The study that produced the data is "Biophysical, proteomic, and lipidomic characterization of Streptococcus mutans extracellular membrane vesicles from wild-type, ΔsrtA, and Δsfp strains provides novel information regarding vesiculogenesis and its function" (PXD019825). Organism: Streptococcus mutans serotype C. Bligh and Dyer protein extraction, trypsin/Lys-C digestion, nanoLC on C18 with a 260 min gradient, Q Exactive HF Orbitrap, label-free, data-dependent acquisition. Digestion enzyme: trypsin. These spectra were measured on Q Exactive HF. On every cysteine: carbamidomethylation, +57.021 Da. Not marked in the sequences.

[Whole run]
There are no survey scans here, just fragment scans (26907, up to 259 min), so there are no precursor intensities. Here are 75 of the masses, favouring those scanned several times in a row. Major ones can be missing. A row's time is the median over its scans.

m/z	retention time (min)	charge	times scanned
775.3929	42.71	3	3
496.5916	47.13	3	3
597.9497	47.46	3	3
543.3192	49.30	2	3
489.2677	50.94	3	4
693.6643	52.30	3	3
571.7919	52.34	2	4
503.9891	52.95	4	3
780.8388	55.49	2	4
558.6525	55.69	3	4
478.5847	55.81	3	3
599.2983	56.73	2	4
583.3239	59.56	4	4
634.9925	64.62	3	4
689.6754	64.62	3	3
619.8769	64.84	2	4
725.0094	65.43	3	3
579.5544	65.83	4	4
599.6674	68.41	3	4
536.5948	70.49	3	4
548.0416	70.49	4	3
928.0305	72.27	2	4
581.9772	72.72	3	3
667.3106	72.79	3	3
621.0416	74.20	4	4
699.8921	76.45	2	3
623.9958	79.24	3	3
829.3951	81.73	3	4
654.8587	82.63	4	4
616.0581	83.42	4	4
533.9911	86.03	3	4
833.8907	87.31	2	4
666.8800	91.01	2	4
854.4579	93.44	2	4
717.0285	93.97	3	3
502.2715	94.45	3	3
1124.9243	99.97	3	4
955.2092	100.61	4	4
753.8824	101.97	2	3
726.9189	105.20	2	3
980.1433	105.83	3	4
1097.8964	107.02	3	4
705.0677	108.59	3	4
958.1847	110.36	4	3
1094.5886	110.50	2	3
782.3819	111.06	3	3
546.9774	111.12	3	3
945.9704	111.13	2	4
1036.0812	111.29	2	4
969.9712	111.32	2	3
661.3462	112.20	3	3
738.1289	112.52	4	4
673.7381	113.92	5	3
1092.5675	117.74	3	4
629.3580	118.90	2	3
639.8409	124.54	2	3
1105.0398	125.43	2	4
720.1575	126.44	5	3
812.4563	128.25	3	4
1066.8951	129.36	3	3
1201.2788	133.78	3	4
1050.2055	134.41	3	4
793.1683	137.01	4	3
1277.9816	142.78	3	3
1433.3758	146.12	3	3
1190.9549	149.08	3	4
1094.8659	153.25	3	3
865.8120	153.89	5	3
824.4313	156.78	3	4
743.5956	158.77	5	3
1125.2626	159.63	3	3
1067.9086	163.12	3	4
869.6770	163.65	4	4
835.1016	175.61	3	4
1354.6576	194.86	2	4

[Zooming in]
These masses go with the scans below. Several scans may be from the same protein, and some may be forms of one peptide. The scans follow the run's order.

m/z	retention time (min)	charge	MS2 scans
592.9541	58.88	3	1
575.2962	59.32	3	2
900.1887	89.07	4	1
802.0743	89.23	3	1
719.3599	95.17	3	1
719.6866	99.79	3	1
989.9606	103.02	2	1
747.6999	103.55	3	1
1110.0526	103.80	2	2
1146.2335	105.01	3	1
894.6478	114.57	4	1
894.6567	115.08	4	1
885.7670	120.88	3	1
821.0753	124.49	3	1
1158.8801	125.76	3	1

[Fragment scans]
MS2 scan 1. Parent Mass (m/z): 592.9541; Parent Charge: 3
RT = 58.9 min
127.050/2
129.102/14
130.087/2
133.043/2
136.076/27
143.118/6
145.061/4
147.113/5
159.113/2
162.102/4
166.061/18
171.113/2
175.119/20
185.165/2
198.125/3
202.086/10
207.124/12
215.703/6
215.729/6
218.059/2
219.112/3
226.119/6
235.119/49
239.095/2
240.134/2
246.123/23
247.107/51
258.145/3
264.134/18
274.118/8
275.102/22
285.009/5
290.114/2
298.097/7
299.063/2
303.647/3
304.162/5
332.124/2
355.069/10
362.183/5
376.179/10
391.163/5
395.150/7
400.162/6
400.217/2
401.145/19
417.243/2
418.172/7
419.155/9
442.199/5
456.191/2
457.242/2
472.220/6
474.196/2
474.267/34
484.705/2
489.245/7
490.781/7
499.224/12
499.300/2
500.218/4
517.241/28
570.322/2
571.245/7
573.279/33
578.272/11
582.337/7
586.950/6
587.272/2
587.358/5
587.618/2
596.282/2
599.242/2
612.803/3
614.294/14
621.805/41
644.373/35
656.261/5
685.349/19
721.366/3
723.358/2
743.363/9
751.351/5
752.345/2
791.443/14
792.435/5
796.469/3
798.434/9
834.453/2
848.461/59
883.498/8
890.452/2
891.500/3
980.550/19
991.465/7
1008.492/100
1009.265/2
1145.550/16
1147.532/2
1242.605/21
Candidate: QYGSVPHCGFGLGLER (very high, 99%)
Source protein: Asparagine--tRNA ligase (asnS, Q8DTM2)
Matched peaks: {"y9": 1008.492, "y8": 848.461, "internal PH": 235.119, "y11^2": 621.805, "y6": 644.373, "y4": 474.267, "y10^2": 573.279, "b5-H2O": 517.241, "immonium Y": 136.076, "b2-NH3": 275.102, "y11": 1242.605, "y1": 175.119, "a2": 264.134, "y10": 1145.550, "b6-H2O": 614.294, "y7": 791.443, "internal PH-CO": 207.124, "b7-H2O^2": 376.179, "y14^2": 743.363, "b4-NH3": 419.155, "b2-H2O": 274.118, "internal HC": 298.097, "b4-H2O": 418.172, "internal PHC": 395.150, "y9-NH3": 991.465, "internal GL-CO": 143.118, "precursor-H2O^3": 586.950, "internal PHCGFG": 656.261, "b7-H2O": 751.351, "y2": 304.162, "internal GS": 145.061, "y11-H2O^2": 612.803, "immonium C(cam)": 133.043, "internal CG": 218.059, "y5-NH3": 570.322, "b9-H2O^2": 484.705, "internal GL": 171.113, "internal PHCGF": 599.242, "precursor-NH3^3": 587.272, "y4-NH3": 457.242, "b8-H2O^2": 456.191, "b3-NH3": 332.124, "y3": 417.243, "internal GS-H2O": 127.050, "y3-NH3": 400.217}

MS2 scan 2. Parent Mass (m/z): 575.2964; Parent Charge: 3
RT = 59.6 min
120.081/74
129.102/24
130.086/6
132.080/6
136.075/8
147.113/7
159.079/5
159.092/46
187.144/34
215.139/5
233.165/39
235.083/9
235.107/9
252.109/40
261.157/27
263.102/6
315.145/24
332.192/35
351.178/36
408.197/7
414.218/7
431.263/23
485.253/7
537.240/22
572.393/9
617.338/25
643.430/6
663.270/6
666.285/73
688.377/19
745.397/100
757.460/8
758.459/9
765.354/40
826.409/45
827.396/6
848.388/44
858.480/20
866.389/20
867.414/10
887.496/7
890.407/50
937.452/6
Candidate: NHVGEEVTIGAWVANK (very high, 99%)
Source protein: Asparagine--tRNA ligase (asnS, Q8DTM2)
Matched peaks: {"y7": 745.397, "b6": 666.285, "immonium W": 159.092, "b8-H2O": 848.388, "b7": 765.354, "b2": 252.109, "b3": 351.178, "y3": 332.192, "internal TI-CO": 187.144, "y2": 261.157, "y5": 617.338, "internal GAW": 315.145, "y1-H2O": 129.102, "y4": 431.263, "b5": 537.240, "y8": 858.480, "b8": 866.389, "y6": 688.377, "b2-NH3": 235.083, "y1": 147.113, "b4": 408.197, "y1-NH3": 130.086, "internal TI": 215.139}

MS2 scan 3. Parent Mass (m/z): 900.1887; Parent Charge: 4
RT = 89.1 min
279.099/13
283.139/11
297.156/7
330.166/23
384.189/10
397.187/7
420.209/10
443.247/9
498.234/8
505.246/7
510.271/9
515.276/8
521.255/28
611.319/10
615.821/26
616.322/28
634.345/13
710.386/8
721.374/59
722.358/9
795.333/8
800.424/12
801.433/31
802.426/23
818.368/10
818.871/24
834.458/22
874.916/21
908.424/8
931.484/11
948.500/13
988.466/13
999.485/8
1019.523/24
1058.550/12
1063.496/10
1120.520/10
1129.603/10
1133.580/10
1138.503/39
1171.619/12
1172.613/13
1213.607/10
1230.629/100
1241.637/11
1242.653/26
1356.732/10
Candidate: HKNEDGNLTEPSAQNLVYDLEPNANLSLTTDGK (very high, 99%)
Source protein: Major cell-surface adhesin PAc (pac, P11657) (or a close relative)
Matched peaks: {"y12": 1230.629, "y7": 721.374, "b10": 1138.503, "y6-H2O": 616.322, "y5": 521.255, "y12^2": 615.821, "y10": 1019.523, "y8": 834.458, "b16^2": 874.916, "y6": 634.345, "internal YD": 279.099, "y9": 948.500, "internal PNA": 283.139, "y9-NH3": 931.484, "b15^2": 818.368, "y11": 1133.580, "internal PSAQ": 384.189, "internal PSAQNL": 611.319, "b19^2": 1063.496, "y12-NH3": 1213.607, "b10-H2O": 1120.520, "y4": 420.209, "y10^2": 510.271, "internal PSAQN": 498.234, "b7": 795.333, "b8": 908.424, "internal PNAN": 397.187, "b9^2": 505.246}

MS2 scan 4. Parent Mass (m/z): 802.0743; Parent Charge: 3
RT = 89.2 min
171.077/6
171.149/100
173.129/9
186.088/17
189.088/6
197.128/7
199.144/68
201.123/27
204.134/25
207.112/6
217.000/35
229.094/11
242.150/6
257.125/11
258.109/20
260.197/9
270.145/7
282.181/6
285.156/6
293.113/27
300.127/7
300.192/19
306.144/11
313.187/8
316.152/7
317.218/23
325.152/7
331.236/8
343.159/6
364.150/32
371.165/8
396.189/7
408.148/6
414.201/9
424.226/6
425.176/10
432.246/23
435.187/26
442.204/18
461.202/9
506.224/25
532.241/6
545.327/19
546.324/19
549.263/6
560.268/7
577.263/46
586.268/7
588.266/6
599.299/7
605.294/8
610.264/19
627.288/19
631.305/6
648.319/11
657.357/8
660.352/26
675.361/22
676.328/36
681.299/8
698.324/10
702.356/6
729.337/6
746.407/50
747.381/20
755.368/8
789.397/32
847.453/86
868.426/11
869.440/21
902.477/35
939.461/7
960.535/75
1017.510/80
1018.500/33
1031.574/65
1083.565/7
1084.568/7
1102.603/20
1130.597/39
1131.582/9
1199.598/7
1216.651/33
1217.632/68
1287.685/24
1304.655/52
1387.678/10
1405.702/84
Candidate: AAYEAAVAANNAANAALTAENTAIK (very high, 99%)
Source protein: Major cell-surface adhesin PAc (pac, P11657) (or a close relative)
Matched peaks: {"y8": 847.453, "y9": 960.535, "y10": 1031.574, "y7": 746.407, "b6": 577.263, "b7": 676.328, "y12": 1216.651, "internal AYE": 364.150, "b4": 435.187, "b5": 506.224, "y13": 1287.685, "y6": 675.361, "y11": 1102.603, "y5": 546.324, "b3": 306.144, "internal AAN": 257.125, "y2": 260.197, "y23^2": 1131.582, "internal AANN": 371.165, "y3": 331.236, "internal AAVA": 313.187, "y6-H2O": 657.357, "internal ANN": 300.127, "a6": 549.263, "y8^2": 424.226, "internal AAV": 242.150}
Likely interfering peptide: VVTSSLDLEDLDLGK (2+), giving b2 199.144, y2 204.134, b3 300.192, y3 317.218, y4 432.246, y5 545.327, y6 660.352, y7 789.397, y8 902.477, y9 1017.510, y10 1130.597, y11 1217.632, y12 1304.655, y13 1405.702

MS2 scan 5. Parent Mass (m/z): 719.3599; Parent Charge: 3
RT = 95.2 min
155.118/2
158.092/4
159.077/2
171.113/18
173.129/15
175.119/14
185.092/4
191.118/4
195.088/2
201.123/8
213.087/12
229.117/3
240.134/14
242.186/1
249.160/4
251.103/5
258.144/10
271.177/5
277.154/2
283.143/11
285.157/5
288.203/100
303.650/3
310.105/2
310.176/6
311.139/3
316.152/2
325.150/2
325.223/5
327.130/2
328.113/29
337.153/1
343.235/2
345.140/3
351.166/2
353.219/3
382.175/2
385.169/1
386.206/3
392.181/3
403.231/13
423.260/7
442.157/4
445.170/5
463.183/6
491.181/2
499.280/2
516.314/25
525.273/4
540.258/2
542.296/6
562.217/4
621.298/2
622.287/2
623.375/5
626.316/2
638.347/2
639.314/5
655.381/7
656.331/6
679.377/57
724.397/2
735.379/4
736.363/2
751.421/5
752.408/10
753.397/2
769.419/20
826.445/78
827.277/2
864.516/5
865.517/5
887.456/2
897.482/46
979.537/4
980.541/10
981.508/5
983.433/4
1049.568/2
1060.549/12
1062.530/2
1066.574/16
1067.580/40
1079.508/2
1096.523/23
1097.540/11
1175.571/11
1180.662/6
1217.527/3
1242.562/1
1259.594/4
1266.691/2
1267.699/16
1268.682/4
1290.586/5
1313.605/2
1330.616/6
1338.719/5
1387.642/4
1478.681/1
Candidate: IKENGLNPDDYAFYLDLR (very high, 99%)
Source protein: Asparagine--tRNA ligase (asnS, Q8DTM2)
Matched peaks: {"y2": 288.203, "y6": 826.445, "y5": 679.377, "y7": 897.482, "internal PDD": 328.113, "y4": 516.314, "b10": 1096.523, "b7": 769.419, "y1": 175.119, "y3": 403.231, "y8": 1060.549, "internal PD": 213.087, "y9": 1175.571, "internal FY-CO": 283.143, "internal LD-CO": 201.123, "b6": 655.381, "b12": 1330.616, "b5": 542.296, "y10": 1290.586, "b9": 981.508, "internal NGL": 285.157, "y2-NH3": 271.177, "y11": 1387.642, "internal NPDD": 442.157, "internal PD-CO": 185.092, "b5-NH3": 525.273, "internal PDDYA": 562.217, "b11": 1259.594, "y1-NH3": 158.092, "internal YL-CO": 249.160, "b3-H2O": 353.219, "y3-NH3": 386.206, "internal YLD": 392.181, "internal FY": 311.139, "internal LD": 229.117, "b6-NH3": 638.347, "internal YL": 277.154, "b10-NH3^2": 540.258, "b10-NH3": 1079.508, "internal YAF": 382.175, "y4-NH3": 499.280, "b12-NH3": 1313.605, "internal NPD": 327.130, "a3": 343.235, "b11-H2O^2": 621.298, "b2": 242.186, "b11-NH3": 1242.562}
Likely interfering peptide: VASISDLQSILYK (2+), giving b2 171.113, b3 258.144, y2 310.176, y3 423.260, y5 623.375, y7 864.516, y9 1066.574, y11 1266.691

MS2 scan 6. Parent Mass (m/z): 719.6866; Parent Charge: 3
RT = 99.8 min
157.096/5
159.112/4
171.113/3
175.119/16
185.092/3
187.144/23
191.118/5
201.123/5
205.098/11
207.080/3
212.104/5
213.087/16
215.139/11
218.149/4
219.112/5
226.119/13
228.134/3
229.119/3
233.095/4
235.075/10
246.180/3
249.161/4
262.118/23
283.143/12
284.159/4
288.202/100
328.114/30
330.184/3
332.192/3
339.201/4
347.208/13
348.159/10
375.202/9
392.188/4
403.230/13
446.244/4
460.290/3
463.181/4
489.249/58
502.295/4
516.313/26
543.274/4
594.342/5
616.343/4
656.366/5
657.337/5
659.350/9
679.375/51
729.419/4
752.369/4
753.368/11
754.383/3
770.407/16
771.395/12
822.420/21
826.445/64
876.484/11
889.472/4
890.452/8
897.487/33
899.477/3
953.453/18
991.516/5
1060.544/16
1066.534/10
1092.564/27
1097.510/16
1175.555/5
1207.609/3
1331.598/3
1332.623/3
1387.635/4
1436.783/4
Against scan 5, this peptide measures about 0.98 Da heavier. Shared peaks include that scan's y3, y4, y5, y6, y7, y8, y9 and y11. Shifted by that mass: that scan's b5 to 543.274, b6 to 656.366, b7 to 770.407, b10 to 1097.510, b12 to 1331.598.
Candidate: IKEN[+0.9840]GLNPDDYAFYLDLR (high, 95%)
Source protein: Asparagine--tRNA ligase (asnS, Q8DTM2)
Matched peaks: {"y2": 288.202, "y6": 826.445, "y5": 679.375, "y7": 897.487, "internal PDD": 328.114, "y4": 516.313, "y1": 175.119, "b10": 1097.510, "internal PD": 213.087, "b7": 770.407, "y8": 1060.544, "y3": 403.230, "b7-NH3": 753.368, "y9": 1175.555, "internal AF": 219.112, "b6": 656.366, "internal LD-CO": 201.123, "internal AF-CO": 191.118, "internal NP": 212.104, "b5": 543.274, "y11": 1387.635, "internal LD": 229.119, "internal PD-CO": 185.092, "b12": 1331.598, "internal LN": 228.134, "internal GL": 171.113}

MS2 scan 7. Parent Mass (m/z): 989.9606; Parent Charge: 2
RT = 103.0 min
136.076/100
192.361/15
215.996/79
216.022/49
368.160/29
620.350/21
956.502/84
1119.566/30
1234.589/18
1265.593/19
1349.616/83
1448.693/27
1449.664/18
Candidate: GFYYVDDYPEEALELR (high, 90%)
Source protein: Major cell-surface adhesin PAc (pac, P11657) (or a close relative)
Matched peaks: {"immonium Y": 136.076, "y8": 956.502, "y11": 1349.616, "y9": 1119.566, "b3": 368.160, "y12": 1448.693, "y10": 1234.589}

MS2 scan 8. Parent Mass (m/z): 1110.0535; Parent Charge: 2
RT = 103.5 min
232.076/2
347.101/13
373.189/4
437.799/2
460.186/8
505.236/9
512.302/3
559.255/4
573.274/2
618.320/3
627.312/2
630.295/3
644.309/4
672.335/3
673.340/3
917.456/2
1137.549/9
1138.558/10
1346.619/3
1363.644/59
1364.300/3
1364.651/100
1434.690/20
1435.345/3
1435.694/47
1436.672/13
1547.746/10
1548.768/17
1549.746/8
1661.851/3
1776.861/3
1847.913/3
Candidate: VLCADLLAPEGYGEIIGGSER (high, 90%)
Source protein: Asparagine--tRNA ligase (asnS, Q8DTM2)
Matched peaks: {"y13": 1363.644, "y14": 1434.690, "internal CAD": 347.101, "y11 iso1": 1138.558, "y15": 1547.746, "y5": 505.236, "y11": 1137.549, "internal LCAD": 460.186, "b3": 373.189, "b5": 559.255, "b6": 672.335, "y13-NH3": 1346.619, "y6": 618.320, "y9": 917.456}

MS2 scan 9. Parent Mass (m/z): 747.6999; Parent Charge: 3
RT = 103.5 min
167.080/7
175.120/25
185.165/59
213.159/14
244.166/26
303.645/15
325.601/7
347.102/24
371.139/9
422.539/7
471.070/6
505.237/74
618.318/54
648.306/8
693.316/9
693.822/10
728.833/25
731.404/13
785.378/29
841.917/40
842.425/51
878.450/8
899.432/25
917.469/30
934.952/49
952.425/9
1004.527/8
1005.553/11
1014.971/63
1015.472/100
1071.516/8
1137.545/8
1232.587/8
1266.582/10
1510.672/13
Against scan 8, this peptide measures about 21.99 Da heavier. Shared peaks include scan 8's y5, y6, y9 and y11.
Candidate: VLCADLLAPEGYGEIIGGSER, carrying a sodium ion in place of a proton (+21.982 Da) at an undetermined site (high, 90%)
Source protein: Asparagine--tRNA ligase (asnS, Q8DTM2)
Matched peaks: {"y19^2 iso1": 1015.472, "y5": 505.237, "y19^2": 1014.971, "a2": 185.165, "y6": 618.318, "y8-H2O": 842.425, "y18^2": 934.952, "y16^2": 841.917, "y9": 917.469, "y15^2": 785.378, "y17^2": 899.432, "y14^2": 728.833, "y1": 175.120, "internal CAD": 347.102, "b2": 213.159, "y7": 731.404, "b14": 1510.672, "y13^2 iso1": 693.822, "y13^2": 693.316, "y11": 1137.545, "y20^2": 1071.516}

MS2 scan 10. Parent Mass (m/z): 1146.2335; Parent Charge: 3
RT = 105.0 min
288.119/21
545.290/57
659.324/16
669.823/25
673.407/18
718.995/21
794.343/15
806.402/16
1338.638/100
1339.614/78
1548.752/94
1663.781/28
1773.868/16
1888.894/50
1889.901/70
Candidate: TADLPAGRDETTSFVLVDPLPSGYQFNPEATK (low, 60%); or none of these (low, 40%)
Source protein: Major cell-surface adhesin PAc (pac, P11657) (or a close relative), if the peptide is right
Matched peaks: {"y12": 1338.638, "y14": 1548.752, "b18 iso1": 1889.901, "y5": 545.290, "b18": 1888.894, "y15": 1663.781, "y12^2": 669.823, "b3": 288.119, "b17": 1773.868, "y6": 659.324, "y7": 806.402}

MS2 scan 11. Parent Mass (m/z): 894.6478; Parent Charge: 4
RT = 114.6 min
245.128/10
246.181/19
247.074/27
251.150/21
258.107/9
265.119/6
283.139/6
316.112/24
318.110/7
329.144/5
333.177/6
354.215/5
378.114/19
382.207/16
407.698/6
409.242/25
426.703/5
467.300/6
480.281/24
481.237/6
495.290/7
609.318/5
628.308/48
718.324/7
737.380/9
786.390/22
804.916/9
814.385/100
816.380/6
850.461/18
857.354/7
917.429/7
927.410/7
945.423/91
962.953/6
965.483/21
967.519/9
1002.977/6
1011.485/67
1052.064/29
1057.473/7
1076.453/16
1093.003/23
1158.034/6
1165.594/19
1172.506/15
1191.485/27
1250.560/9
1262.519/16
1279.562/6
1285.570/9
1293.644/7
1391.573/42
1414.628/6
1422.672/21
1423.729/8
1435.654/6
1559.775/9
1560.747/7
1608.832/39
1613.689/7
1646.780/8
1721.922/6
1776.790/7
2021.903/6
Candidate: HLTEFWMMDAEYPFMSHEQSLDLQEAYVK (high, 90%)
Source protein: Asparagine--tRNA ligase (asnS, Q8DTM2)
Matched peaks: {"b6": 814.385, "b7": 945.423, "y17^2": 1011.485, "b5": 628.308, "b11": 1391.573, "internal MD": 247.074, "b9": 1191.485, "y3": 409.242, "internal DAE": 316.112, "y4": 480.281, "y18^2": 1093.003, "a6": 786.390, "b2": 251.150, "y8": 965.483, "y2": 246.181, "y10": 1165.594, "internal MMD": 378.114, "y7": 850.461, "b10": 1262.519, "b8": 1076.453, "internal PF": 245.128, "y13": 1559.775, "y6": 737.380, "y21^2": 1250.560, "internal EQ": 258.107, "y14": 1646.780, "a7": 917.429, "b7-H2O": 927.410, "internal MDA": 318.110, "y11": 1293.644, "b6^2": 407.698, "b4": 481.237, "y17-NH3^2": 1002.977, "y16^2": 962.953, "y5": 609.318, "internal QEA": 329.144}

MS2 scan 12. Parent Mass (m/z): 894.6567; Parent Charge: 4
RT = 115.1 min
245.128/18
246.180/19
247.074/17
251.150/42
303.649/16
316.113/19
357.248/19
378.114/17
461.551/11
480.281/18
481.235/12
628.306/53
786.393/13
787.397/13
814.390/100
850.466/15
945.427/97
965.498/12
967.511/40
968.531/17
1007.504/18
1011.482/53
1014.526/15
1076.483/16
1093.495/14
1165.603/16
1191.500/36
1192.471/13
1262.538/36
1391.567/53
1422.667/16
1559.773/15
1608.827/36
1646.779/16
The same precursor as scan 11. Recurring here: that scan's y2, y4, y7, y8, y10, y13, y14 and y17^2.
Candidate: HLTEFWMMDAEYPFMSHEQSLDLQEAYVK (very high, 99%)
Source protein: Asparagine--tRNA ligase (asnS, Q8DTM2)
Matched peaks: {"b6": 814.390, "b7": 945.427, "b5": 628.306, "b11": 1391.567, "y17^2": 1011.482, "b2": 251.150, "b9": 1191.500, "b10": 1262.538, "internal DAE": 316.113, "y2": 246.180, "y4": 480.281, "internal PF": 245.128, "internal MMD": 378.114, "internal MD": 247.074, "y14": 1646.779, "y10": 1165.603, "b8": 1076.483, "y7": 850.466, "y13": 1559.773, "a6 iso1": 787.397, "a6": 786.393, "y8": 965.498, "b4": 481.235}

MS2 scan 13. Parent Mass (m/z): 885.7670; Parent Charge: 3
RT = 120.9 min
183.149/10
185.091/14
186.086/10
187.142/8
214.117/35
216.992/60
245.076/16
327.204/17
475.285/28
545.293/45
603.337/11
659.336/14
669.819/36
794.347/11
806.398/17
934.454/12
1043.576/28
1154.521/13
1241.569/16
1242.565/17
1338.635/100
Candidate: DETTSFVLVDPLPSGYQFNPEATK (high, 90%)
Source protein: Major cell-surface adhesin PAc (pac, P11657) (or a close relative)
Matched peaks: {"y12": 1338.635, "y5": 545.293, "y12^2": 669.819, "y11 iso1": 1242.565, "y7": 806.398, "b2": 245.076, "y11": 1241.569, "internal PS": 185.091, "y6": 659.336, "y8": 934.454}

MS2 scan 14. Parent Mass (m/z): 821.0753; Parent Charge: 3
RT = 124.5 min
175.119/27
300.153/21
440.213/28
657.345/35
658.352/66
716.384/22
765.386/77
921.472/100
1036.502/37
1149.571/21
Candidate: QGHQIEEFELTLDGVFSNLER (high, 90%)
Source protein: Response regulator transcription factor (IGS65_003190, A0AAX1K479)
Matched peaks: {"y8": 921.472, "y6": 765.386, "y9": 1036.502, "y1": 175.119, "y10": 1149.571}

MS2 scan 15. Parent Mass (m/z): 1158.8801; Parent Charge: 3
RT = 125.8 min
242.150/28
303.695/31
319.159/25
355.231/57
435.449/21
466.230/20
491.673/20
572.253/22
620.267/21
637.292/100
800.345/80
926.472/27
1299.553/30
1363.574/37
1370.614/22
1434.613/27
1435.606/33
Candidate: ILQLDDLDITNLEQSNDVASSM[+15.9949]ELYGNFGDK as its M+1 isotope (moderate, 75%); or ILQLDDLDITN[+0.9840]LEQSNDVASSM[+15.9949]ELYGNFGDK (very low, 5%); or ILQLDDLDITNLEQSN[+0.9840]DVASSM[+15.9949]ELYGNFGDK (very low, 5%)
The 1 Da shift has two readings: isotope or deamidation.
Source protein: Major cell-surface adhesin PAc (pac, P11657) (or a close relative)
Matched peaks for the first candidate: {"y6": 637.292, "y7": 800.345, "b3": 355.231, "y12": 1363.574, "y13 iso1": 1435.606, "internal LQ": 242.150, "y13": 1434.613, "b8": 926.472, "y3": 319.159, "y13-CH4SO": 1370.614, "y6-NH3": 620.267, "y4": 466.230}

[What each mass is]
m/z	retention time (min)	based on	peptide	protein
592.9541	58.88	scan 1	QYGSVPHCGFGLGLER	asnS
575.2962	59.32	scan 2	NHVGEEVTIGAWVANK	asnS
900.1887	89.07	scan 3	HKNEDGNLTEPSAQNLVYDLEPNANLSLTTDGK	pac (or a close relative)
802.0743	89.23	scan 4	AAYEAAVAANNAANAALTAENTAIK	pac (or a close relative)
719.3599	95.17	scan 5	IKENGLNPDDYAFYLDLR	asnS
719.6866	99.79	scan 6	IKEN[+0.9840]GLNPDDYAFYLDLR	asnS
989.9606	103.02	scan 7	GFYYVDDYPEEALELR	pac (or a close relative)
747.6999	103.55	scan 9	VLCADLLAPEGYGEIIGGSER, carrying a sodium ion in place of a proton (+21.982 Da) at an undetermined site	asnS
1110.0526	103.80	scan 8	VLCADLLAPEGYGEIIGGSER	asnS
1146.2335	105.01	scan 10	TADLPAGRDETTSFVLVDPLPSGYQFNPEATK (uncertain)	pac (or a close relative), if the peptide is right
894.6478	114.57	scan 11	HLTEFWMMDAEYPFMSHEQSLDLQEAYVK	asnS
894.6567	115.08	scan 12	HLTEFWMMDAEYPFMSHEQSLDLQEAYVK	asnS
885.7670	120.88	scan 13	DETTSFVLVDPLPSGYQFNPEATK	pac (or a close relative)
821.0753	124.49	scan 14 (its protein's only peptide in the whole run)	QGHQIEEFELTLDGVFSNLER	Response regulator transcription factor (A0AAX1K479) (rests on one peptide)
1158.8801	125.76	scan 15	ILQLDDLDITNLEQSNDVASSM[+15.9949]ELYGNFGDK as its M+1 isotope (uncertain)	pac (or a close relative)

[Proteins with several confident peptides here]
- Scans 1, 2, 5, 6, 8, 9, 11 and 12: 5 peptides of Asparagine--tRNA ligase (asnS, Q8DTM2). These scans cover residues 13-28, 226-254, 358-378 and 389-422 of its 448 residues.
- Scans 3, 4, 7, 13 and 15: 5 peptides of Major cell-surface adhesin PAc (pac, P11657). These scans cover residues 414-438, 493-525, 549-579, 1040-1063 and 1205-1220 of its 1565 residues. Each could also come from a close relative. Scan 10 may belong here too.